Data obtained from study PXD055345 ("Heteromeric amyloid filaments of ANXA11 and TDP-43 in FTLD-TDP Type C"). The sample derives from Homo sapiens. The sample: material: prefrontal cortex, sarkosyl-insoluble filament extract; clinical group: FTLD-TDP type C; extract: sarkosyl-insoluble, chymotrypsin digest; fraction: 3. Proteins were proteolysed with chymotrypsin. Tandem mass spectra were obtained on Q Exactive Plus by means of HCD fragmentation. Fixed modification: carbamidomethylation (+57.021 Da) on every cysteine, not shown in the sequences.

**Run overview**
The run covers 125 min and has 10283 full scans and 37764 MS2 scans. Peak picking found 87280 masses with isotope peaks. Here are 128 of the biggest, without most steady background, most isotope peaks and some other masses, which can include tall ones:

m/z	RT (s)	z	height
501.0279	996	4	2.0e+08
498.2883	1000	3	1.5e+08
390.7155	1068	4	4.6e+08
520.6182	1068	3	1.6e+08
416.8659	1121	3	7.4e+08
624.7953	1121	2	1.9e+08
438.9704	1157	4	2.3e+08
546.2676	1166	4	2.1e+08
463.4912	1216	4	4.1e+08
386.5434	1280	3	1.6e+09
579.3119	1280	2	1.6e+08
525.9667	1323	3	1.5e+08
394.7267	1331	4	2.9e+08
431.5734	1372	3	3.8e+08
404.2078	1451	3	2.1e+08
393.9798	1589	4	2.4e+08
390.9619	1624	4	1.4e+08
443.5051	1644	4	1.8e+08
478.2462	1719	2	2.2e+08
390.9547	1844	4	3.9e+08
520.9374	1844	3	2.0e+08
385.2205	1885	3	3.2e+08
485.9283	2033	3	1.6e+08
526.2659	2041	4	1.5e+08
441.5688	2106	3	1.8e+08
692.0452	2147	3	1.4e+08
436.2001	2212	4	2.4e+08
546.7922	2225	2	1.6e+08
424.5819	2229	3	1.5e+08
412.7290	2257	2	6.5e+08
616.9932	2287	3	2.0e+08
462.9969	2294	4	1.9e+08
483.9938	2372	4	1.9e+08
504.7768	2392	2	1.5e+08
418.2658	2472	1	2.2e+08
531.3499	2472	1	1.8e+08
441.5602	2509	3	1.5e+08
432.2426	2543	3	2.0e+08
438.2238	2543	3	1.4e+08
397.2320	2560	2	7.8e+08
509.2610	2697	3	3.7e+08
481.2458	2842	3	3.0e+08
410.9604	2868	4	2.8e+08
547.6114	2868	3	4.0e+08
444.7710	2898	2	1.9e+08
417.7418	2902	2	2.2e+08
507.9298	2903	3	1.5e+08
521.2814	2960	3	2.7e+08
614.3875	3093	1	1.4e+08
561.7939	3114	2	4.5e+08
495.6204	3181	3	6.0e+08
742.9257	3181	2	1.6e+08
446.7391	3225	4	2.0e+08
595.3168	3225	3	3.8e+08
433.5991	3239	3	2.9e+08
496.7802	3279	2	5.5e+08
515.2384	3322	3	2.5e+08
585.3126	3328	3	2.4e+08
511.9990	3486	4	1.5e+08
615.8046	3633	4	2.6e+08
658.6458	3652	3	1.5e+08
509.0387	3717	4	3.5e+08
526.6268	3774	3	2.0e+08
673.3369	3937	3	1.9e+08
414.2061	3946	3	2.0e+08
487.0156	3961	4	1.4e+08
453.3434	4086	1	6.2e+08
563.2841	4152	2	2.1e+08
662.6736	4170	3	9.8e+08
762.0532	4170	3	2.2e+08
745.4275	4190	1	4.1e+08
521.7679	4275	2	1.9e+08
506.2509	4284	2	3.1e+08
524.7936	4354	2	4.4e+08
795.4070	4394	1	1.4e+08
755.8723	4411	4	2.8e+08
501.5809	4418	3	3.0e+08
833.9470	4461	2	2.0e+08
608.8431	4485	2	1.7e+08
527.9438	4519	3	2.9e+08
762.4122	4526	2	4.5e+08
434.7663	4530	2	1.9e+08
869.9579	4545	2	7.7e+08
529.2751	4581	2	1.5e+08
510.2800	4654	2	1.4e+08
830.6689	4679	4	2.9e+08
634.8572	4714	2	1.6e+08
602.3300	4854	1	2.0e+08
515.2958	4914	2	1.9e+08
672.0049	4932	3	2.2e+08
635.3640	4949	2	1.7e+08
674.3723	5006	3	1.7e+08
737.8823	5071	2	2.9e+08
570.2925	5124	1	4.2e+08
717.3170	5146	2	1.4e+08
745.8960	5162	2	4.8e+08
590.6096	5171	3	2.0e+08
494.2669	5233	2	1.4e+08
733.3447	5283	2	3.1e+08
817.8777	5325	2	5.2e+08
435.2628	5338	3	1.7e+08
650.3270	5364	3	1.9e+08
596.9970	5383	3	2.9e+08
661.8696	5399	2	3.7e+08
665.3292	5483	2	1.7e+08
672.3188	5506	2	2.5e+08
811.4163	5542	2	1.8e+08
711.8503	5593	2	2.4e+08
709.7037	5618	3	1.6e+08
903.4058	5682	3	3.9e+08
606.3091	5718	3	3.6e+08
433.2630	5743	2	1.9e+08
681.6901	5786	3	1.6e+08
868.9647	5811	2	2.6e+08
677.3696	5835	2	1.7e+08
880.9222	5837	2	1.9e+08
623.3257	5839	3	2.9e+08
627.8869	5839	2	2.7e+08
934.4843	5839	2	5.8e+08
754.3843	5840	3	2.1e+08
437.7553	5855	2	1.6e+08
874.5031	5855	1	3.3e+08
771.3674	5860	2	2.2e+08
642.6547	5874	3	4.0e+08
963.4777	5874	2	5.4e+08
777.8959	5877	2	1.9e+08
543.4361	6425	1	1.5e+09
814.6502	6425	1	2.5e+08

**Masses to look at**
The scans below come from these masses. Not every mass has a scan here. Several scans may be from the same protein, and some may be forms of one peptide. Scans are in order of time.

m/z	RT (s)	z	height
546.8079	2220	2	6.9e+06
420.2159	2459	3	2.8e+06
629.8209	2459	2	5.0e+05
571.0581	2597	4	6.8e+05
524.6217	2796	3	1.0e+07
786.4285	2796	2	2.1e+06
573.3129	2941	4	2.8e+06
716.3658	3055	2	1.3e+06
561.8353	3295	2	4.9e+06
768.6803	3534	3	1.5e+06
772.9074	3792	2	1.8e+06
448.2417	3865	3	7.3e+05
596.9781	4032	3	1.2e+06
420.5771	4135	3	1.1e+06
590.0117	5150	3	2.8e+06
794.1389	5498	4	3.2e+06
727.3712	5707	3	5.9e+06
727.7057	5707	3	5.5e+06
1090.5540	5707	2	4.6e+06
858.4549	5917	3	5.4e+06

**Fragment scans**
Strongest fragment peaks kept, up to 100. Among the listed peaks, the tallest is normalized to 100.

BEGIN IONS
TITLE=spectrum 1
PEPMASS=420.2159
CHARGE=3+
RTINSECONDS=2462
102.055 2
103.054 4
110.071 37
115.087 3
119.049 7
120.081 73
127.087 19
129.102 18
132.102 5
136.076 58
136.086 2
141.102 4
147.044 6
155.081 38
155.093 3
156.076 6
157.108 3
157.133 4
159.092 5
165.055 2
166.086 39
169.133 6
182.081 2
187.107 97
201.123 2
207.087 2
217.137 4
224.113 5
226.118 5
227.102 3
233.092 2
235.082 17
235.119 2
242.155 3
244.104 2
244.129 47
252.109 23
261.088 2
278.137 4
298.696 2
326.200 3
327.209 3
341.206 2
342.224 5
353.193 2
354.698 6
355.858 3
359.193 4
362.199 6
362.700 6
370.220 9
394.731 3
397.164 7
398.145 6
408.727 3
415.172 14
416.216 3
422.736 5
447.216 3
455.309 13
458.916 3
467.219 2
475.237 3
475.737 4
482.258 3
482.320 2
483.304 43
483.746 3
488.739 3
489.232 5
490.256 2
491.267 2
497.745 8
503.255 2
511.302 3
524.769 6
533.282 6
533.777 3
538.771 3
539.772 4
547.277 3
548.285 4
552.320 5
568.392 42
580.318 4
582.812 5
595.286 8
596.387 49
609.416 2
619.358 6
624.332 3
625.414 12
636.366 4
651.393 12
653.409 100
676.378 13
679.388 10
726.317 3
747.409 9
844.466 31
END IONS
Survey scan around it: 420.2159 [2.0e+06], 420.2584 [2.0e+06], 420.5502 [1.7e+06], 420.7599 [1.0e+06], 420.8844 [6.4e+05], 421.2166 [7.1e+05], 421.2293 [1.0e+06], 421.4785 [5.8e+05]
Peak labels: 166.086 -> y1 +F; 619.358 -> y5; 676.378 -> y6 +G; 747.409 -> y7 +A; 844.466 -> y8 +P; 422.736 -> y8^2; 491.267 -> y9^2 +H; 548.285 -> y10^2 +N; 415.172 -> b3 +YNH; 447.216 -> b8^2; 497.745 -> b9^2 +T; 547.277 -> b10^2 +V; 482.258 -> y9-18^2; 539.772 -> y10-17^2; 261.088 -> b2-17; 397.164 -> b3-18; 398.145 -> b3-17; 488.739 -> b9-18^2; 489.232 -> b9-17^2; 538.771 -> b10-17^2; 226.118 -> int(PAG); 580.318 -> int(PAGPRT); 110.071 -> imm. H; 120.081 -> imm. F; 136.076 -> imm. Y
Putative peptide: YNHPAGPRTVF
Est. probability: 99%
From: Mitochondrial pyruvate carrier 2 (MPC2, O95563)
Likely also present: RNVIIGPA (2+, m/z 420.26): 187.107 -> y2; 244.129 -> y3; 370.220 -> b3; 483.304 -> b4; 596.387 -> b5; 653.409 -> b6

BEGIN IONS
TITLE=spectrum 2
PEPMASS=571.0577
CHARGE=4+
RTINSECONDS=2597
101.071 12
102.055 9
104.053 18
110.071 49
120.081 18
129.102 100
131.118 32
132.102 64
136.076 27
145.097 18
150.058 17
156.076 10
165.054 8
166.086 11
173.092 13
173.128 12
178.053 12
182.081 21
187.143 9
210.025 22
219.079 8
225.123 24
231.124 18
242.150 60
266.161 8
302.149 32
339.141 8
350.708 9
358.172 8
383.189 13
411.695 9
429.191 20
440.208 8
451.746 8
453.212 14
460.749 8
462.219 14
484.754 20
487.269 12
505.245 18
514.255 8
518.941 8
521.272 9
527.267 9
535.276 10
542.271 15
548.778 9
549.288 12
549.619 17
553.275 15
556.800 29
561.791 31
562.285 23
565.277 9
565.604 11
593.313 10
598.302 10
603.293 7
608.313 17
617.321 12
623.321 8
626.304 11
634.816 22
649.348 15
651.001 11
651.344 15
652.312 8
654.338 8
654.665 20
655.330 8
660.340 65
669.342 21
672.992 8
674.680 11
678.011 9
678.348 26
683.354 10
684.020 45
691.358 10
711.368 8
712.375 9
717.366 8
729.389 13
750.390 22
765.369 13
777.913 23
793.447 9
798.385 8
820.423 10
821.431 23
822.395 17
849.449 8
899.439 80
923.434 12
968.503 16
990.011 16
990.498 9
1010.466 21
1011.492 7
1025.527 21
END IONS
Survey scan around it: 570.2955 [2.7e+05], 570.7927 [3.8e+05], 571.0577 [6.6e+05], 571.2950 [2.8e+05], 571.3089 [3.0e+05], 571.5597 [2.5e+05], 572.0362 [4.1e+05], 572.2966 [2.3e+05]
Peak labels: 132.102 -> y1 +L; 339.141 -> b3 +SNH; 527.267 -> b9^2; 634.816 -> b11^2 +NT; 691.358 -> b12^2 +L; 990.011 -> b17^2; 660.340 -> b17^3; 1025.527 -> b18^2 +A; 684.020 -> b18^3; 777.913 -> y14-17^2; 460.749 -> b8-18^2; 626.304 -> b11-17^2; 101.071 -> imm. Q; 102.055 -> imm. E; 110.071 -> imm. H
Putative peptide: SNHKELKTDNTLNQRAQAVL picked at isotope +1
Est. probability: 90%
From: Polypyrimidine tract-binding protein 2 (PTBP2, Q9UKA9)

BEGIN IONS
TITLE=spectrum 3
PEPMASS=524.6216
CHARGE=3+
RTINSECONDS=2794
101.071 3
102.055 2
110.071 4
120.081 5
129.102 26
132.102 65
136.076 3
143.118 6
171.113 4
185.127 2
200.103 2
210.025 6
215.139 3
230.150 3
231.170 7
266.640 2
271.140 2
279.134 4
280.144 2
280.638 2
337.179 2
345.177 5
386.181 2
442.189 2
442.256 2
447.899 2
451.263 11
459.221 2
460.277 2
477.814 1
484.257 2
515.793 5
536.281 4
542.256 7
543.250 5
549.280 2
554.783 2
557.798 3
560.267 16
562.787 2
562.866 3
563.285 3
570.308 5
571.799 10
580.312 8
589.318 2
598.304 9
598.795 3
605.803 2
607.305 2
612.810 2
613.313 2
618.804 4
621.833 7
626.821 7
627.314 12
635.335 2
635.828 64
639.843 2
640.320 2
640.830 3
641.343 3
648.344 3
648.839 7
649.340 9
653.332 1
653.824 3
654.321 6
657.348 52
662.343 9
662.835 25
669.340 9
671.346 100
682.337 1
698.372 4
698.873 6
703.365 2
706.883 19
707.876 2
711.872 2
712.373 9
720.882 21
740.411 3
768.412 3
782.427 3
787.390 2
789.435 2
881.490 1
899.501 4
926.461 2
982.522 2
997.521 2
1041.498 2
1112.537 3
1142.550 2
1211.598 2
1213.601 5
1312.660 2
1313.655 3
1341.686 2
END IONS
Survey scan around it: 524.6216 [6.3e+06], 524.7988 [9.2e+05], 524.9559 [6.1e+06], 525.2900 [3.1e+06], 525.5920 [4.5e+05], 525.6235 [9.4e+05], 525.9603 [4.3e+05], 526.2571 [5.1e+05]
Peak labels: 132.102 -> y1 +L; 231.170 -> y2 +V; 899.501 -> y8; 230.150 -> b2 +KT; 345.177 -> b3 +D; 459.221 -> b4 +N; 560.267 -> b5 +T; 280.638 -> b5^2; 337.179 -> b6^2 +L; 787.390 -> b7 +N; 536.281 -> b9^2 +QR; 571.799 -> b10^2 +A; 635.828 -> b11^2 +Q; 1341.686 -> b12 +A; 671.346 -> b12^2; 720.882 -> b13^2 +V; 442.189 -> b4-17; 542.256 -> b5-18; 563.285 -> b10-17^2; 626.821 -> b11-18^2; 627.314 -> b11-17^2; 662.343 -> b12-18^2; 662.835 -> b12-17^2; 711.872 -> b13-18^2; 712.373 -> b13-17^2; 143.118 -> int(AV-28); 171.113 -> int(AV); 200.103 -> int(AQ); 215.139 -> int(TL); 271.140 -> int(AQA); 101.071 -> imm. Q
Putative peptide: KTDNTLNQRAQAVL
Est. probability: 99%
From: Polypyrimidine tract-binding protein 2 (PTBP2, Q9UKA9)

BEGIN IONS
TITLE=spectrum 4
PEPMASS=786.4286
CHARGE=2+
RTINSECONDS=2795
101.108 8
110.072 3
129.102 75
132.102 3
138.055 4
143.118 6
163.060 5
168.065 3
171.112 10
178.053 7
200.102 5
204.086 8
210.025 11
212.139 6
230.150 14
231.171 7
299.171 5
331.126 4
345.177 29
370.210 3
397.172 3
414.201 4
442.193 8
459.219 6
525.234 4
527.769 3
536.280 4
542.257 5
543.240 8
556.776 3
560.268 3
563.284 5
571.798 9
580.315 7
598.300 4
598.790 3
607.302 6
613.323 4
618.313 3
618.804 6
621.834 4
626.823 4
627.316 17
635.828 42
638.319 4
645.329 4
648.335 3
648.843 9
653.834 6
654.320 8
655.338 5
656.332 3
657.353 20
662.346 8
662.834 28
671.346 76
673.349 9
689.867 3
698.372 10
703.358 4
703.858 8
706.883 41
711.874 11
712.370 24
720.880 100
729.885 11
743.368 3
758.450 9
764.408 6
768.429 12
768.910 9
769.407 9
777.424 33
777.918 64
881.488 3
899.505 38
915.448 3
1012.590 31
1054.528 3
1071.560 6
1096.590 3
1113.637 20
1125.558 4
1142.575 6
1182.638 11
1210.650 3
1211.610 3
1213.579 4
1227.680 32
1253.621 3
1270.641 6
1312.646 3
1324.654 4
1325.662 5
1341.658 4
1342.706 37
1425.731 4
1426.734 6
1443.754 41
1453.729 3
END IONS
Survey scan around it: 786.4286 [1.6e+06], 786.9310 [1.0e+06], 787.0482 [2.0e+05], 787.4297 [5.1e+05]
Same neutral mass as scan 3, in a different charge state and at about the same time. The peaks in common include scan 3's b9^2, b10^2, b11^2, b12^2, b13^2, y1, y2 and y8.
Peak labels: 132.102 -> y1 +L; 231.171 -> y2 +V; 899.505 -> y8; 1012.590 -> y9 +L; 1113.637 -> y10 +T; 1227.680 -> y11 +N; 1342.706 -> y12 +D; 1443.754 -> y13 +T; 230.150 -> b2 +KT; 345.177 -> b3 +D; 459.219 -> b4 +N; 560.268 -> b5 +T; 673.349 -> b6 +L; 915.448 -> b8 +NQ; 1071.560 -> b9 +R; 536.280 -> b9^2; 571.798 -> b10^2 +A; 1270.641 -> b11 +Q; 635.828 -> b11^2; 671.346 -> b12^2 +A; 720.880 -> b13^2 +V; 768.429 -> y7-17; 1210.650 -> y11-17; 1425.731 -> y13-18; 1426.734 -> y13-17; 212.139 -> b2-18; 442.193 -> b4-17; 542.257 -> b5-18; 543.240 -> b5-17; 655.338 -> b6-18; 1054.528 -> b9-17; 527.769 -> b9-17^2; 1125.558 -> b10-17; 563.284 -> b10-17^2; 1253.621 -> b11-17; 626.823 -> b11-18^2; 627.316 -> b11-17^2; 1324.654 -> b12-17; 662.346 -> b12-18^2; 662.834 -> b12-17^2; 711.874 -> b13-18^2; 712.370 -> b13-17^2; 101.108 -> a1; 777.424 -> parent-18^2; 777.918 -> parent-17^2; 143.118 -> int(AV-28); 171.112 -> int(AV); 200.102 -> int(AQ); 299.171 -> int(QAV); 331.126 -> int(TDN); 370.210 -> int(AQAV); 1325.662 -> b12-17 13C
Putative peptide: KTDNTLNQRAQAVL
Est. probability: 99%
From: Polypyrimidine tract-binding protein 2 (PTBP2, Q9UKA9)

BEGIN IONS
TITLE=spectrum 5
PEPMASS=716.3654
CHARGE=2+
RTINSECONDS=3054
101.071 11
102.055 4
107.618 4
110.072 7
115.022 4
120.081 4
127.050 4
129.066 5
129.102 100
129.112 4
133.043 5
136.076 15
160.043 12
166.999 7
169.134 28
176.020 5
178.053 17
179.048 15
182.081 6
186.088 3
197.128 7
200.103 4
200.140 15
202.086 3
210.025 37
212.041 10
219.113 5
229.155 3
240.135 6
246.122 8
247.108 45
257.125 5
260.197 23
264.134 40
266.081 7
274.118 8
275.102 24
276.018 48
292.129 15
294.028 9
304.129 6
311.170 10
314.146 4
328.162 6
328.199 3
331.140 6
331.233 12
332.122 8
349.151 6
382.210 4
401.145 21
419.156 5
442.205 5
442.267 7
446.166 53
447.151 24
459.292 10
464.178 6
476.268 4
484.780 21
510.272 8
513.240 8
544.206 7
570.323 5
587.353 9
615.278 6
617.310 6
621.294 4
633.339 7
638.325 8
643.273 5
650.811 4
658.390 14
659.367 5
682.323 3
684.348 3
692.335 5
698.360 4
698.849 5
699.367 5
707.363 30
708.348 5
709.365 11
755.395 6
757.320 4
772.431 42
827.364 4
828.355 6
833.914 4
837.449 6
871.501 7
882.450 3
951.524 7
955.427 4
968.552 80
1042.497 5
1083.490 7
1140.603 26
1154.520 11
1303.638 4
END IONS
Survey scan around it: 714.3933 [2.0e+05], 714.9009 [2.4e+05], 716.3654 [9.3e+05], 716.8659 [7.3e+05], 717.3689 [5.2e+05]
Peak labels: 260.197 -> y2 +KL; 331.233 -> y3 +A; 459.292 -> y4 +Q; 587.353 -> y5 +Q; 658.390 -> y6 +A; 772.431 -> y7 +N; 871.501 -> y8 +V; 968.552 -> y9 +P; 484.780 -> y9^2; 1140.603 -> y11 +GD; 292.129 -> b2 +QY; 349.151 -> b3 +G; 464.178 -> b4 +D; 442.267 -> y4-17; 570.323 -> y5-17; 951.524 -> y9-17; 476.268 -> y9-17^2; 274.118 -> b2-18; 275.102 -> b2-17; 331.140 -> b3-18; 332.122 -> b3-17; 446.166 -> b4-18; 447.151 -> b4-17; 544.206 -> b5-17; 643.273 -> b6-17; 757.320 -> b7-17; 827.364 -> b8-18; 828.355 -> b8-17; 955.427 -> b9-18; 1083.490 -> b10-18; 1154.520 -> b11-18; 101.071 -> a1; 264.134 -> a2; 707.363 -> parent-18^2; 169.134 -> int(PV-28); 186.088 -> int(NA); 197.128 -> int(PV); 200.103 -> int(AQ); 200.140 -> int(AK); 257.125 -> int(QQ); 311.170 -> int(PVN); 314.146 -> int(NAQ); 328.162 -> int(AQQ); 328.199 -> int(QAK); 382.210 -> int(PVNA); 442.205 -> int(NAQQ); 638.325 -> int(PVNAQQ); 136.076 -> imm. Y
Putative peptide: QYGDPVNAQQAKL
Est. probability: 99%
From: Polypyrimidine tract-binding protein 2 (PTBP2, Q9UKA9)

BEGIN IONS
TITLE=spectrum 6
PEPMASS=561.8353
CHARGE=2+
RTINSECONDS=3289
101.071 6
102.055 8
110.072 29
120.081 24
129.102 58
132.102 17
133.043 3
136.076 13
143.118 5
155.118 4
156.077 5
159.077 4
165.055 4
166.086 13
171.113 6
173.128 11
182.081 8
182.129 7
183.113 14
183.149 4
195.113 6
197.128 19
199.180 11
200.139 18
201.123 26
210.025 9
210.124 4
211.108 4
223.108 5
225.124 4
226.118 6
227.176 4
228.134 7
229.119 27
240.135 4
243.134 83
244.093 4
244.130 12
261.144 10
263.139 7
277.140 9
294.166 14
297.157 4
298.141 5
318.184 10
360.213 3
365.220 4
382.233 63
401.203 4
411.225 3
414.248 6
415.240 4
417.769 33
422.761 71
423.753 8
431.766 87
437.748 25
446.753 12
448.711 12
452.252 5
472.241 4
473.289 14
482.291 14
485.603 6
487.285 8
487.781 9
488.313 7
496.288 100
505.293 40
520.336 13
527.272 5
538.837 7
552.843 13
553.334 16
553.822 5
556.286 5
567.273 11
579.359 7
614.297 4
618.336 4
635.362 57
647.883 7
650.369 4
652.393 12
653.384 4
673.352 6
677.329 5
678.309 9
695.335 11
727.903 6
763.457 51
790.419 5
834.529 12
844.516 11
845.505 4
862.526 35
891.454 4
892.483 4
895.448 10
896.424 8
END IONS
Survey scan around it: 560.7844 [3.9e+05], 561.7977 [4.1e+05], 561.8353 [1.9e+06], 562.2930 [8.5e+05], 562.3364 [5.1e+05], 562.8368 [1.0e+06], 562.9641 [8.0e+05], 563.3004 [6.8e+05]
Peak labels: 132.102 -> y1 +L; 261.144 -> y2 +E; 360.213 -> y3 +V; 488.313 -> y4 +K; 294.166 -> b2 +HR; 520.336 -> b4 +LL; 635.362 -> b5 +D; 318.184 -> b5^2; 763.457 -> b6 +K; 382.233 -> b6^2; 862.526 -> b7 +V; 431.766 -> b7^2; 496.288 -> b8^2 +E; 243.134 -> y2-18; 277.140 -> b2-17; 618.336 -> b5-17; 844.516 -> b7-18; 845.505 -> b7-17; 422.761 -> b7-18^2; 487.285 -> b8-18^2; 834.529 -> a7; 199.180 -> int(LL-28); 201.123 -> int(LD-28); 227.176 -> int(LL); 229.119 -> int(LD); 244.130 -> int(DK); 472.241 -> int(DKVE); 102.055 -> imm. E; 110.072 -> imm. H
Putative peptide: HRLLDKVEL
Est. probability: 99%
From: Mitochondrial pyruvate carrier 2 (MPC2, O95563)

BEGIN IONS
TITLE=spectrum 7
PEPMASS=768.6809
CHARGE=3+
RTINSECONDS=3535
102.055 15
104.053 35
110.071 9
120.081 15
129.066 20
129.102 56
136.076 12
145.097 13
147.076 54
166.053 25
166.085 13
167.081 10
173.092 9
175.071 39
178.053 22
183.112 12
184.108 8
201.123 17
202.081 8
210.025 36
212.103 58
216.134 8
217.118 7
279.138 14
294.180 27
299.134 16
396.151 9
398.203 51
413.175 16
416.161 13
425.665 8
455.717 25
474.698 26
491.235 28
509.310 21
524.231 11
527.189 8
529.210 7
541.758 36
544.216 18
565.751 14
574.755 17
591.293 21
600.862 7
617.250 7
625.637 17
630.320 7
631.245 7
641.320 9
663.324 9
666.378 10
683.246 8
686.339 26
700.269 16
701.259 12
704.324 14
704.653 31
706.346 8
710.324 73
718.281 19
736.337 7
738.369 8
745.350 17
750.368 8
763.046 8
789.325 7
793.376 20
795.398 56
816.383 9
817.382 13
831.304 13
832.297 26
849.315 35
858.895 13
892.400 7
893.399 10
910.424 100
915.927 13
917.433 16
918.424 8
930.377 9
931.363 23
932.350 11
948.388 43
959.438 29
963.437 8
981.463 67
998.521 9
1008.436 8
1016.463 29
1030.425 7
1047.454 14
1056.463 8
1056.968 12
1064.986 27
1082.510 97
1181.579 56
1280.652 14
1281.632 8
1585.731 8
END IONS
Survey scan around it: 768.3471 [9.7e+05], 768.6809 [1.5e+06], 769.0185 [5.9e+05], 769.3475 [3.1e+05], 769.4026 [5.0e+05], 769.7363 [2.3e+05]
Peak labels: 166.085 -> y1 +F; 294.180 -> y2 +K; 509.310 -> y4 +SK; 738.369 -> y6 +ND; 795.398 -> y7 +G; 398.203 -> y7^2; 910.424 -> y8 +N(deam); 455.717 -> y8^2; 981.463 -> y9 +A; 491.235 -> y9^2; 1082.510 -> y10 +T; 541.758 -> y10^2; 1181.579 -> y11 +V; 591.293 -> y11^2; 1280.652 -> y12 +V; 706.346 -> y13^2 +M; 793.376 -> y15^2 +SS; 858.895 -> y16^2 +M; 915.927 -> y17^2 +N; 959.438 -> y18^2 +S; 1016.463 -> y19^2 +N; 1064.986 -> y20^2 +P; 710.324 -> y20^3; 175.071 -> b2 +SS; 718.281 -> b7; 893.399 -> y8-17; 1056.463 -> y20-17^2; 700.269 -> b7-18; 701.259 -> b7-17; 147.076 -> a2; 145.097 -> int(TA-28); 173.092 -> int(TA); 183.112 -> int(VT-18); 184.108 -> int(PN-28); 201.123 -> int(VT); 202.081 -> int(NS); 212.103 -> int(PN); 216.134 -> int(SK); 299.134 -> int(SPN); 413.175 -> int(PNSN); 544.216 -> int(PNSNM); 631.245 -> int(PNSNMS); 104.053 -> imm. M; 120.081 -> imm. F; 1056.968 -> y20-17^2 13C
Putative peptide: SSPNSNMSSMVVTAN(deam)GNDSKKF picked at isotope +1
Est. probability: 90%
From: Polypyrimidine tract-binding protein 2 (PTBP2, Q9UKA9)

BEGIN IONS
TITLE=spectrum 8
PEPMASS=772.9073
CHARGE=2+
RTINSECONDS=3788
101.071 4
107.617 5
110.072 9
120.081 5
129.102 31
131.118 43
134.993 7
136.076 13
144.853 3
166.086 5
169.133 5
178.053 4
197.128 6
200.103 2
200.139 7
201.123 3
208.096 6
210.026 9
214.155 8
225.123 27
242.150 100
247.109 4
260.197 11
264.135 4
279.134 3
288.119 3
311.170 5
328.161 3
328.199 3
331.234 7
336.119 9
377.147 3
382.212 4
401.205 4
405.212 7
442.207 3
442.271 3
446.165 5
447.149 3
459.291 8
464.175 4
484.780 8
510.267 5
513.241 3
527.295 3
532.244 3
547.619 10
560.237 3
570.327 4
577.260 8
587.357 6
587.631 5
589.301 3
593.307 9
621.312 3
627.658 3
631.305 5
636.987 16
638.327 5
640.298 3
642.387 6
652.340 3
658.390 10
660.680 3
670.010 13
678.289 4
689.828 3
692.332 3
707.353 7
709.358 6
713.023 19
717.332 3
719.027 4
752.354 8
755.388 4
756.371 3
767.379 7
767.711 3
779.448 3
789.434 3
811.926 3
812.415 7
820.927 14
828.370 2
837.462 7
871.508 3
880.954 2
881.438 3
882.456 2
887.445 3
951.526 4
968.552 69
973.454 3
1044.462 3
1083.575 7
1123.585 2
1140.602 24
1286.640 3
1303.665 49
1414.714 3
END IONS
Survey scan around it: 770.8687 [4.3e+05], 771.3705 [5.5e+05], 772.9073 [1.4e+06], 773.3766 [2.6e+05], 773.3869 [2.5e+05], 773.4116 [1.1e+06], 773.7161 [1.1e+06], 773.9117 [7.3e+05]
Against scan 5, this peptide measures about 113.08 Da heavier. Recurring here: that scan's y3, y4, y5, y6, y8, y9, y9^2 and y11. Shifted by that mass: that scan's b2 to 405.212 (b3 here), b4 to 577.260 (b5 here).
Peak labels: 260.197 -> y2 +KL; 331.234 -> y3 +A; 459.291 -> y4 +Q; 587.357 -> y5 +Q; 658.390 -> y6 +A; 871.508 -> y8 +VN; 968.552 -> y9 +P; 484.780 -> y9^2; 1083.575 -> y10 +D; 1140.602 -> y11 +G; 1303.665 -> y12 +Y; 652.340 -> y12^2; 242.150 -> b2 +LQ; 405.212 -> b3 +Y; 577.260 -> b5 +GD; 707.353 -> b13^2; 442.271 -> y4-17; 570.327 -> y5-17; 951.526 -> y9-17; 1123.585 -> y11-17; 1286.640 -> y12-17; 1414.714 -> y13-17; 225.123 -> b2-17; 560.237 -> b5-17; 214.155 -> a2; 169.133 -> int(PV-28); 197.128 -> int(PV); 200.103 -> int(AQ); 200.139 -> int(AK); 311.170 -> int(PVN); 328.161 -> int(AQQ); 328.199 -> int(QAK); 336.119 -> int(YGD); 382.212 -> int(PVNA); 442.207 -> int(NAQQ); 464.175 -> int(QYGD); 510.267 -> int(PVNAQ); 638.327 -> int(PVNAQQ); 101.071 -> imm. Q; 136.076 -> imm. Y
Putative peptide: LQYGDPVNAQQAKL
Est. probability: 99%
From: Polypyrimidine tract-binding protein 2 (PTBP2, Q9UKA9)

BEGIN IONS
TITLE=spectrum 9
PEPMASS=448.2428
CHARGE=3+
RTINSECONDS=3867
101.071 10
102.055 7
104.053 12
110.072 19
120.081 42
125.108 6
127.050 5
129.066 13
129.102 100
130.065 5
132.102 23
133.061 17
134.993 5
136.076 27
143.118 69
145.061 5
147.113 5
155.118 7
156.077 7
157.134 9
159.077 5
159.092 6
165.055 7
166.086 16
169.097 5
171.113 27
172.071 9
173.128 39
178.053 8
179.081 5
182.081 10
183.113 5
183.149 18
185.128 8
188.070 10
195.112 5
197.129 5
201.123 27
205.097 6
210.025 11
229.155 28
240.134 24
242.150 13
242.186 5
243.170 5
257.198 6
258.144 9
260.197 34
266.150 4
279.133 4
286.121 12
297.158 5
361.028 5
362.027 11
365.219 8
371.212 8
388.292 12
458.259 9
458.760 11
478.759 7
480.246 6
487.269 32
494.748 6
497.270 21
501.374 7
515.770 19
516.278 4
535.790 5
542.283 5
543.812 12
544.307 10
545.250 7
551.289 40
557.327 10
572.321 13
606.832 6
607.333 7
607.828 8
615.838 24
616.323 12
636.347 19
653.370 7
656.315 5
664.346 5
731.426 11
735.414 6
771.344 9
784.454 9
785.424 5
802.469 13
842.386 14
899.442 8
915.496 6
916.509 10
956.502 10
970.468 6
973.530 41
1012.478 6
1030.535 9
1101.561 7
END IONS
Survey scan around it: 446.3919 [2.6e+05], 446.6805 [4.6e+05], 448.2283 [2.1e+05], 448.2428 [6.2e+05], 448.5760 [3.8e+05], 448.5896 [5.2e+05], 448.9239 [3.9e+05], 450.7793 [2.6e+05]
Peak labels: 132.102 -> y1 +L; 260.197 -> y2 +K; 557.327 -> y5 +PAE; 784.454 -> y7 +AR; 915.496 -> y8 +M; 458.259 -> y8^2; 1030.535 -> y9 +D; 515.770 -> y9^2; 1101.561 -> y10 +A; 551.289 -> y10^2; 607.828 -> y11^2 +L; 636.347 -> y12^2 +G; 129.066 -> b2 +AG; 242.150 -> b3 +L; 242.186 -> y2-18; 243.170 -> y2-17; 542.283 -> y10-18^2; 101.071 -> a2; 102.055 -> imm. E; 104.053 -> imm. M
Putative peptide: AGLADMARPAEKL
Est. probability: 99%
From: Mitochondrial pyruvate carrier 2 (MPC2, O95563)

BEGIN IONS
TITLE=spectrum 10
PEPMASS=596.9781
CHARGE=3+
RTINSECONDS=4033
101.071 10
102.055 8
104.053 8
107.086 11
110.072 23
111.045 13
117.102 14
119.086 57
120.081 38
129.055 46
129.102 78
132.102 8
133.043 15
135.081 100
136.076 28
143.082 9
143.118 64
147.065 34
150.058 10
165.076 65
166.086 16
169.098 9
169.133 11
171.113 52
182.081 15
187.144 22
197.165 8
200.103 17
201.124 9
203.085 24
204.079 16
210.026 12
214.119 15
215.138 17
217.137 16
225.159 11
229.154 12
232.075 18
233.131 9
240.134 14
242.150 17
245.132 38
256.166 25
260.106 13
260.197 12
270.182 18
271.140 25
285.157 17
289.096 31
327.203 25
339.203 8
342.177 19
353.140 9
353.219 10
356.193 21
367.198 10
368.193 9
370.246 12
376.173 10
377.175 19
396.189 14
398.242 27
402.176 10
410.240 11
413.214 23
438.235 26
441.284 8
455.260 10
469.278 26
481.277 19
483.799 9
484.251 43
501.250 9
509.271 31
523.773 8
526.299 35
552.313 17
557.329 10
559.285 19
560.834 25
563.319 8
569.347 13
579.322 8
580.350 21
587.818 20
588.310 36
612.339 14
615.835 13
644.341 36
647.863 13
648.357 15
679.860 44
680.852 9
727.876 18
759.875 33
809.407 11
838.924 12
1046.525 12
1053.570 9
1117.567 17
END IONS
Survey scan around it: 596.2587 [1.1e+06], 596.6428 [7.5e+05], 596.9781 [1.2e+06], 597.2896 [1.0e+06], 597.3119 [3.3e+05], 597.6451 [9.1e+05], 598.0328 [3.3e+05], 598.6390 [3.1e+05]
Peak labels: 132.102 -> y1 +L; 260.197 -> y2 +K; 557.329 -> y5 +PAE; 1046.525 -> y9; 523.773 -> y9^2; 1117.567 -> y10 +A; 559.285 -> y10^2; 615.835 -> y11^2 +L; 644.341 -> y12^2 +G; 679.860 -> y13^2 +A; 759.875 -> y14^2 +C; 809.407 -> y15^2 +V; 171.113 -> b2 +GL; 270.182 -> b3 +V; 501.250 -> b5 +CA; 1053.570 -> y10-64; 612.339 -> y12-64^2; 647.863 -> y13-64^2; 727.876 -> y14-64^2; 143.118 -> a2; 102.055 -> imm. E; 104.053 -> imm. M; 133.043 -> imm. C(cam)
Putative peptide: GLVCAGLADM(ox)ARPAEKL picked at isotope +1
Est. probability: 99%
From: Mitochondrial pyruvate carrier 2 (MPC2, O95563)

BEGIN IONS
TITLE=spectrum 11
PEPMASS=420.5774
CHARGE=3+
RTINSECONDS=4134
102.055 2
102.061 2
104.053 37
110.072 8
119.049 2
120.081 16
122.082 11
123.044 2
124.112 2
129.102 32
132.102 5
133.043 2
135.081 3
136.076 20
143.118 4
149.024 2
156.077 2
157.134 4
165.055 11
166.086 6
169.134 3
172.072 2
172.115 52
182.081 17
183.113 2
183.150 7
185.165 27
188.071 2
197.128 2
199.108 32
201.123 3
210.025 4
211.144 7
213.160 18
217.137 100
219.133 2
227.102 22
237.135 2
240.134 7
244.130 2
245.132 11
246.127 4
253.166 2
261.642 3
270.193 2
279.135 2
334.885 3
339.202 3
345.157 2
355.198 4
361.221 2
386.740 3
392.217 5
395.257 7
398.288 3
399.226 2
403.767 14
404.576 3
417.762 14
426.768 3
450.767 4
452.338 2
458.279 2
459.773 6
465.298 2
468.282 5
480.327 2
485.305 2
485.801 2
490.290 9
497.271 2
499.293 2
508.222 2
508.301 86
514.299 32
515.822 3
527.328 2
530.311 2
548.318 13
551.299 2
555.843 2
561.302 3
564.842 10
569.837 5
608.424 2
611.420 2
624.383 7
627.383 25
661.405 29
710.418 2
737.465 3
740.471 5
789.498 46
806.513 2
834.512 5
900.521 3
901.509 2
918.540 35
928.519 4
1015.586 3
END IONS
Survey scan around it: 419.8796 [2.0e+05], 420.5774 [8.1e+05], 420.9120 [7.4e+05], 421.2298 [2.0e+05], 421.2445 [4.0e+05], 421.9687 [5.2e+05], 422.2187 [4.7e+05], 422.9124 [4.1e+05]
Peak labels: 182.081 -> y1 +Y; 392.217 -> y3 +PL; 548.318 -> y4 +R; 661.405 -> y5 +L; 789.498 -> y6 +K; 395.257 -> y6^2; 918.540 -> y7 +E; 459.773 -> y7^2; 1015.586 -> y8 +P; 508.301 -> y8^2; 339.202 -> y8^3; 564.842 -> y9^2 +L; 245.132 -> b2 +ML; 530.311 -> y4-18; 386.740 -> y6-17^2; 900.521 -> y7-18; 901.509 -> y7-17; 450.767 -> y7-18^2; 499.293 -> y8-18^2; 555.843 -> y9-18^2; 217.137 -> a2; 183.150 -> int(LP-28); 199.108 -> int(PE-28); 211.144 -> int(LP); 227.102 -> int(PE); 270.193 -> int(LR); 355.198 -> int(PEK); 398.288 -> int(KLR); 468.282 -> int(LPEK); 480.327 -> int(LRPL); 527.328 -> int(EKLR); 624.383 -> int(PEKLR); 102.055 -> imm. E; 104.053 -> imm. M; 136.076 -> imm. Y
Putative peptide: MLPEKLRPLY
Est. probability: 99%
From: Mitochondrial pyruvate carrier 2 (MPC2, O95563)

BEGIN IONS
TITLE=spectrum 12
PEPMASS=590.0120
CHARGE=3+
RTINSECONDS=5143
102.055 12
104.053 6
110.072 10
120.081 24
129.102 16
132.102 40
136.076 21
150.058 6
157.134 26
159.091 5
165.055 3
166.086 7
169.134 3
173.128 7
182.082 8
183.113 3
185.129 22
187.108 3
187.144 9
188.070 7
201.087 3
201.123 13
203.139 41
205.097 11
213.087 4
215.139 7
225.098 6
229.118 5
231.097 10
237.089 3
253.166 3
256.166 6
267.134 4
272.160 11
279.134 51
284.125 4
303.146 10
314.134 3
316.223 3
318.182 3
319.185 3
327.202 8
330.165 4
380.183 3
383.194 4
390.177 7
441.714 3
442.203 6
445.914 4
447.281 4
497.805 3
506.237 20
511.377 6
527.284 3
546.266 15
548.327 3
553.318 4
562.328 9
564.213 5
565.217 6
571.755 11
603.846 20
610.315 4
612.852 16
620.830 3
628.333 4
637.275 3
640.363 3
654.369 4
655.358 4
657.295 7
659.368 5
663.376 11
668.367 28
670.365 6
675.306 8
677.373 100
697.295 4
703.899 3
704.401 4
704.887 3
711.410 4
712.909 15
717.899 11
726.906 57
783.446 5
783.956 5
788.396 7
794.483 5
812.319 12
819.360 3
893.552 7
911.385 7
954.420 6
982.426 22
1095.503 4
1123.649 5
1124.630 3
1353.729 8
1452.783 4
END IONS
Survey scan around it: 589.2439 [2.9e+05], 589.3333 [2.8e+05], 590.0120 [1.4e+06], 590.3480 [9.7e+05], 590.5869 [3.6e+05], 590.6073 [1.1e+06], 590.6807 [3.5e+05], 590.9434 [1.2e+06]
Peak labels: 132.102 -> y1 +L; 203.139 -> y2 +A; 316.223 -> y3 +I; 511.377 -> b4; 794.483 -> b7 +PGE; 893.552 -> b8 +V; 447.281 -> b8^2; 497.805 -> b9^2 +T; 1123.649 -> b10 +E; 562.328 -> b10^2; 612.852 -> b11^2 +T; 1353.729 -> b12 +E; 677.373 -> b12^2; 726.906 -> b13^2 +V; 783.446 -> b14^2 +I; 185.129 -> y2-18; 253.166 -> b2-17; 553.318 -> b10-18^2; 603.846 -> b11-18^2; 668.367 -> b12-18^2; 717.899 -> b13-18^2; 284.125 -> int(PGE); 330.165 -> int(EVT); 383.194 -> int(PGEV); 102.055 -> imm. E
Putative peptide: IRKLPGEVTETEVIAL
Est. probability: 99%
From: Polypyrimidine tract-binding protein 2 (PTBP2, Q9UKA9)

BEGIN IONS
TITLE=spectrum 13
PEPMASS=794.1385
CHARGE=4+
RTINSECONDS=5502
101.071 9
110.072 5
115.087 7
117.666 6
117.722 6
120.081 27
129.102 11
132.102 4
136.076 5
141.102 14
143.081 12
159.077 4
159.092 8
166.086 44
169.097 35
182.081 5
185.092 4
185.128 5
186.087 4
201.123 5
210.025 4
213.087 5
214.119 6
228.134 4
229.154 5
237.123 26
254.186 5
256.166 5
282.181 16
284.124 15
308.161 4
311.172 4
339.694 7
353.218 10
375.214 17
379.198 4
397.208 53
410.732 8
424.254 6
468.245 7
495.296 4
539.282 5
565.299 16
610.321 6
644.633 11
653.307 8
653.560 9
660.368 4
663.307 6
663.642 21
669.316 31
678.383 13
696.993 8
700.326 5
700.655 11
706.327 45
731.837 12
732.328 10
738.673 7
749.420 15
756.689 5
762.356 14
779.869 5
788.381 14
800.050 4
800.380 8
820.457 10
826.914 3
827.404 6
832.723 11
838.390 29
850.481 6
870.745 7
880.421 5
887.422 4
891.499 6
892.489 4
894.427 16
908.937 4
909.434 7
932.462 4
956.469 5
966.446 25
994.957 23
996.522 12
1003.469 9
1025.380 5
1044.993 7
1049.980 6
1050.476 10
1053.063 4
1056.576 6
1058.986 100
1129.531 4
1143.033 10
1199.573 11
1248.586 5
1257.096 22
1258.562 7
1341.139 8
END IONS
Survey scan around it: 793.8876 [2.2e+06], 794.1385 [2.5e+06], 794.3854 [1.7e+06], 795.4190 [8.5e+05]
Peak labels: 166.086 -> y1 +F; 237.123 -> y2 +A; 308.161 -> y3 +A; 379.198 -> y4 +A; 660.368 -> y7 +PAI; 1056.576 -> y11; 731.837 -> b12^2; 788.381 -> b13^2 +L; 880.421 -> b15^2 +PS; 908.937 -> b16^2 +G; 966.446 -> b17^2 +D; 644.633 -> b17^3; 994.957 -> b18^2 +G; 663.642 -> b18^3; 1058.986 -> b19^2 +Q; 706.327 -> b19^3; 738.673 -> b20^3 +P; 1143.033 -> b21^2 +A; 762.356 -> b21^3; 1199.573 -> b22^2 +L; 800.050 -> b22^3; 1257.096 -> b23^2 +D; 838.390 -> b23^3; 870.745 -> b24^3 +P; 1341.139 -> b25^2 +A; 894.427 -> b25^3; 779.869 -> b13-17^2; 1049.980 -> b19-18^2; 1050.476 -> b19-17^2; 115.087 -> int(AA-28); 141.102 -> int(PA-28); 143.081 -> int(AA); 169.097 -> int(PA); 185.092 -> int(PS); 185.128 -> int(AL); 186.087 -> int(GQ); 213.087 -> int(PD); 214.119 -> int(AAA); 256.166 -> int(AIA); 282.181 -> int(PAL); 284.124 -> int(DPA); 353.218 -> int(PAIA); 397.208 -> int(PALD); 424.254 -> int(PAIAA); 495.296 -> int(PAIAAA); 565.299 -> int(PALDPA); 101.071 -> imm. Q; 120.081 -> imm. F; 136.076 -> imm. Y; 800.380 -> b22^3 13C; 909.434 -> b16^2 13C
Putative peptide: NNDKSRDYTRPDLPSGDGQPALDPAIAAAF picked at isotope +1
Est. probability: 99%
From: Polypyrimidine tract-binding protein 2 (PTBP2, Q9UKA9)

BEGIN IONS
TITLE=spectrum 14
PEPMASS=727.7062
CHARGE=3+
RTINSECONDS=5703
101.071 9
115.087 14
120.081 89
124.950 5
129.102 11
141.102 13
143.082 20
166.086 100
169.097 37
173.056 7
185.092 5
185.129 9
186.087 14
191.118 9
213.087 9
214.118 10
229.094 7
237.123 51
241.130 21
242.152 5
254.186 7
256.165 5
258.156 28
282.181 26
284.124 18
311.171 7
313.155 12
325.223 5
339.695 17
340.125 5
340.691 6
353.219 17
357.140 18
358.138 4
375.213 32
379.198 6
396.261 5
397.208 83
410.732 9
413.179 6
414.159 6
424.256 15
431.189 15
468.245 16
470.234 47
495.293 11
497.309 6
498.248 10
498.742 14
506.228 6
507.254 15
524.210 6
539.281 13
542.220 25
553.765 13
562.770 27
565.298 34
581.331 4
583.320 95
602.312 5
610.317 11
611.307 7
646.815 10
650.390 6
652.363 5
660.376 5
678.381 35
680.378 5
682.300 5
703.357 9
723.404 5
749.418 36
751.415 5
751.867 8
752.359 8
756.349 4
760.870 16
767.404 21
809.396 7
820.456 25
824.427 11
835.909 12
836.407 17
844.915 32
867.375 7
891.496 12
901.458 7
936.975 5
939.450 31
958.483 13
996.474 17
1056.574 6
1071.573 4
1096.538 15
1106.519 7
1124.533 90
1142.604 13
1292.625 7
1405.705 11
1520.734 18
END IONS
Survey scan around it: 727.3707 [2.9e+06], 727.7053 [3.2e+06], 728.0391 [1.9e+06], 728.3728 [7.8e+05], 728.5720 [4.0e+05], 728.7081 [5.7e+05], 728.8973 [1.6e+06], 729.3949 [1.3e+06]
Peak labels: 166.086 -> y1 +F; 237.123 -> y2 +A; 379.198 -> y4 +AA; 660.376 -> y7 +PAI; 1056.574 -> y11; 258.156 -> b2 +TR; 470.234 -> b4 +PD; 583.320 -> b5 +L; 680.378 -> b6 +P; 340.691 -> b6^2; 767.404 -> b7 +S; 824.427 -> b8 +G; 939.450 -> b9 +D; 996.474 -> b10 +G; 498.742 -> b10^2; 1124.533 -> b11 +Q; 562.770 -> b11^2; 1292.625 -> b13 +PA; 646.815 -> b13^2; 1405.705 -> b14 +L; 703.357 -> b14^2; 1520.734 -> b15 +D; 760.870 -> b15^2; 809.396 -> b16^2 +P; 844.915 -> b17^2 +A; 901.458 -> b18^2 +I; 936.975 -> b19^2 +A; 241.130 -> b2-17; 1106.519 -> b11-18; 553.765 -> b11-18^2; 751.867 -> b15-18^2; 752.359 -> b15-17^2; 835.909 -> b17-18^2; 836.407 -> b17-17^2; 1096.538 -> a11; 115.087 -> int(AA-28); 141.102 -> int(PA-28); 143.082 -> int(AA); 169.097 -> int(PA); 173.056 -> int(GD); 185.092 -> int(PS); 185.129 -> int(AL); 186.087 -> int(GQ); 213.087 -> int(PD); 214.118 -> int(AAA); 256.165 -> int(AIA); 282.181 -> int(PAL); 284.124 -> int(DPA); 353.219 -> int(PAIA); 357.140 -> int(PSGD); 358.138 -> int(GDGQ); 397.208 -> int(PALD); 414.159 -> int(PSGDG); 424.256 -> int(PAIAA); 495.293 -> int(PAIAAA); 542.220 -> int(PSGDGQ); 565.298 -> int(PALDPA); 101.071 -> imm. Q; 120.081 -> imm. F
Putative peptide: TRPDLPSGDGQPALDPAIAAAF picked at isotope +1
Est. probability: 99%
From: Polypyrimidine tract-binding protein 2 (PTBP2, Q9UKA9)

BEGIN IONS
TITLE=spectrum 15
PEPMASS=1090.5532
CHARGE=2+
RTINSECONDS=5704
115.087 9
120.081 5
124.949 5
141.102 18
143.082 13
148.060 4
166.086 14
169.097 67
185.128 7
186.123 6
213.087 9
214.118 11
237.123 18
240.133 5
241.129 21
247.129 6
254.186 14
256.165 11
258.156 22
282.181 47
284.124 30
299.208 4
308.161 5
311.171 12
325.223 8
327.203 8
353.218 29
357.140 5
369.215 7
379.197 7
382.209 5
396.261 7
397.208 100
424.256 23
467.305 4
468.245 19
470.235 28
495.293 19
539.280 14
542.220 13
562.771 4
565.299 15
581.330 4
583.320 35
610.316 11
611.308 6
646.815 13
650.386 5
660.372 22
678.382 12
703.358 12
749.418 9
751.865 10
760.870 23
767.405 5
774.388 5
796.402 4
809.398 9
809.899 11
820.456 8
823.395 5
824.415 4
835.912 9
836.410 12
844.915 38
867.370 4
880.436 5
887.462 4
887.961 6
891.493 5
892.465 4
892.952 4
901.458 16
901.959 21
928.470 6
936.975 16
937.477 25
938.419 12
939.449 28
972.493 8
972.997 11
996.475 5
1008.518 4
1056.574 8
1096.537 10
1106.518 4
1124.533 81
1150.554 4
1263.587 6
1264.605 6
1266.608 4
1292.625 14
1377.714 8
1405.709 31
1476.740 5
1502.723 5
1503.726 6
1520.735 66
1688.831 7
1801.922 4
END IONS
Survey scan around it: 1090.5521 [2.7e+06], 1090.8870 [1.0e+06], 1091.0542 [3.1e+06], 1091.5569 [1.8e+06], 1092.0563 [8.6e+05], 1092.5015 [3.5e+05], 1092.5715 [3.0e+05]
Peak labels: 166.086 -> y1 +F; 237.123 -> y2 +A; 308.161 -> y3 +A; 379.197 -> y4 +A; 660.372 -> y7 +PAI; 1056.574 -> y11; 258.156 -> b2 +TR; 470.235 -> b4 +PD; 583.320 -> b5 +L; 767.405 -> b7 +PS; 939.449 -> b9 +GD; 996.475 -> b10 +G; 1124.533 -> b11 +Q; 562.771 -> b11^2; 1292.625 -> b13 +PA; 646.815 -> b13^2; 1405.709 -> b14 +L; 703.358 -> b14^2; 1520.735 -> b15 +D; 760.870 -> b15^2; 809.398 -> b16^2 +P; 1688.831 -> b17 +A; 844.915 -> b17^2; 1801.922 -> b18 +I; 901.458 -> b18^2; 936.975 -> b19^2 +A; 972.493 -> b20^2 +A; 241.129 -> b2-17; 1106.518 -> b11-18; 1502.723 -> b15-18; 751.865 -> b15-18^2; 835.912 -> b17-18^2; 836.410 -> b17-17^2; 892.952 -> b18-17^2; 928.470 -> b19-17^2; 1096.537 -> a11; 1377.714 -> a14; 115.087 -> int(AA-28); 141.102 -> int(PA-28); 143.082 -> int(AA); 169.097 -> int(PA); 185.128 -> int(AL); 213.087 -> int(PD); 214.118 -> int(AAA); 256.165 -> int(AIA); 282.181 -> int(PAL); 284.124 -> int(DPA); 327.203 -> int(AIAA); 353.218 -> int(PAIA); 357.140 -> int(PSGD); 397.208 -> int(PALD); 424.256 -> int(PAIAA); 495.293 -> int(PAIAAA); 542.220 -> int(PSGDGQ); 565.299 -> int(PALDPA); 120.081 -> imm. F; 809.899 -> b16^2 13C; 901.959 -> b18^2 13C; 937.477 -> b19^2 13C; 972.997 -> b20^2 13C; 1503.726 -> b15-18 13C
Putative peptide: TRPDLPSGDGQPALDPAIAAAF
Est. probability: 99%
From: Polypyrimidine tract-binding protein 2 (PTBP2, Q9UKA9)

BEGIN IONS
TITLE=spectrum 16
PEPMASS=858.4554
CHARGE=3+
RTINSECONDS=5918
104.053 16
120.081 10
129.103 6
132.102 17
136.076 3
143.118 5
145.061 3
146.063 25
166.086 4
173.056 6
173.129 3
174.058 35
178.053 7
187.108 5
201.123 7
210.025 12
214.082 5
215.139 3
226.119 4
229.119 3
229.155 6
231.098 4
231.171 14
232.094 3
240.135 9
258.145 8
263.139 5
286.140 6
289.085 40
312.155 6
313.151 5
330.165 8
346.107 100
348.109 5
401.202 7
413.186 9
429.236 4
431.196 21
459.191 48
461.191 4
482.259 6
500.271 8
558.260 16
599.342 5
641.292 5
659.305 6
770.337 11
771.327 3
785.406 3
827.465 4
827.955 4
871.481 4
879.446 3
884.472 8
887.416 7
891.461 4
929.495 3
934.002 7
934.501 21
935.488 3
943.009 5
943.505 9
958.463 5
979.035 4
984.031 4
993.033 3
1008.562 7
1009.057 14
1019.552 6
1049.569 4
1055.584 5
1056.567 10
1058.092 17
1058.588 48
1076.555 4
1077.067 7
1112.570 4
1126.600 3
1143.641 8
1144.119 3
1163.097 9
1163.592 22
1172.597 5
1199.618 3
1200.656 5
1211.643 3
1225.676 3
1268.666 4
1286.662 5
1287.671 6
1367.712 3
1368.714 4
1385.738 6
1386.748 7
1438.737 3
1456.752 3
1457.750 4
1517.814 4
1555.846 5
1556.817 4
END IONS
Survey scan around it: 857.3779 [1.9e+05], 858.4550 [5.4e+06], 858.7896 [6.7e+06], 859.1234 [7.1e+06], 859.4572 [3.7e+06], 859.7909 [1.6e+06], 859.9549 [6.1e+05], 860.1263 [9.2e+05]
Peak labels: 132.102 -> y1 +L; 231.171 -> y2 +V; 1076.555 -> y11; 1008.562 -> y20^2; 1058.092 -> y21^2 +V; 1200.656 -> y24^2 +DGI; 174.058 -> b1 +(ac)-M; 289.085 -> b2 +D; 346.107 -> b3 +G; 459.191 -> b4 +I; 558.260 -> b5 +V; 659.305 -> b6 +T; 887.416 -> b8 +EV; 958.463 -> b9 +A; 1056.567 -> b20^2; 1049.569 -> y21-17^2; 641.292 -> b6-18; 770.337 -> b7-18; 1163.097 -> b23-18^2; 1163.592 -> b23-17^2; 146.063 -> a1; 431.196 -> a4; 145.061 -> int(GS); 173.056 -> int(DG); 173.129 -> int(VT-28); 187.108 -> int(SV); 201.123 -> int(VT); 214.082 -> int(SGS-18); 229.119 -> int(EV); 231.098 -> int(TE); 232.094 -> int(SGS); 240.135 -> int(LSG-18); 258.145 -> int(LSG); 286.140 -> int(DGI); 312.155 -> int(VTE-18); 330.165 -> int(VTE); 401.202 -> int(TEVA); 429.236 -> int(VTEV); 104.053 -> imm. M; 1009.057 -> y20^2 13C
Putative peptide: (ac)-MDGIVTEVAVGVKRGSDELLSGSVL
Est. probability: 99%
From: Polypyrimidine tract-binding protein 2 (PTBP2, Q9UKA9)

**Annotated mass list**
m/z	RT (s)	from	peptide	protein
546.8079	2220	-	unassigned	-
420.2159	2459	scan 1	YNHPAGPRTVF	MPC2
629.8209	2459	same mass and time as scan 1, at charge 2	YNHPAGPRTVF	MPC2
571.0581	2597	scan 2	SNHKELKTDNTLNQRAQAVL picked at isotope +1	PTBP2
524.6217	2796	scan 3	KTDNTLNQRAQAVL	PTBP2
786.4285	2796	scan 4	KTDNTLNQRAQAVL	PTBP2
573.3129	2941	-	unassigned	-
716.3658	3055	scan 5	QYGDPVNAQQAKL	PTBP2
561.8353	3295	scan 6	HRLLDKVEL	MPC2
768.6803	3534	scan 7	SSPNSNMSSMVVTAN(deam)GNDSKKF picked at isotope +1	PTBP2
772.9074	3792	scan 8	LQYGDPVNAQQAKL	PTBP2
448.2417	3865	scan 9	AGLADMARPAEKL	MPC2
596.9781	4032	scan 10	GLVCAGLADM(ox)ARPAEKL picked at isotope +1	MPC2
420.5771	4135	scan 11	MLPEKLRPLY	MPC2
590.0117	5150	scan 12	IRKLPGEVTETEVIAL	PTBP2
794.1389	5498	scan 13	NNDKSRDYTRPDLPSGDGQPALDPAIAAAF picked at isotope +1	PTBP2
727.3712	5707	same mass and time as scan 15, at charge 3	TRPDLPSGDGQPALDPAIAAAF	PTBP2
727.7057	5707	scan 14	TRPDLPSGDGQPALDPAIAAAF picked at isotope +1	PTBP2
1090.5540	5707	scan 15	TRPDLPSGDGQPALDPAIAAAF	PTBP2
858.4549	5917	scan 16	(ac)-MDGIVTEVAVGVKRGSDELLSGSVL	PTBP2

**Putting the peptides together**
- Scans 1, 6, 9, 10 and 11: 5 peptides of Mitochondrial pyruvate carrier 2 (MPC2, O95563). These scans cover residues 14-42 and 51-67 of its 127 residues.
- Scans 2, 3, 4, 5, 7, 8, 12, 13, 14, 15 and 16: 9 peptides of Polypyrimidine tract-binding protein 2 (PTBP2, Q9UKA9). These scans cover residues 1-47, 63-78, 131-150, 223-236 and 265-294 of its 531 residues.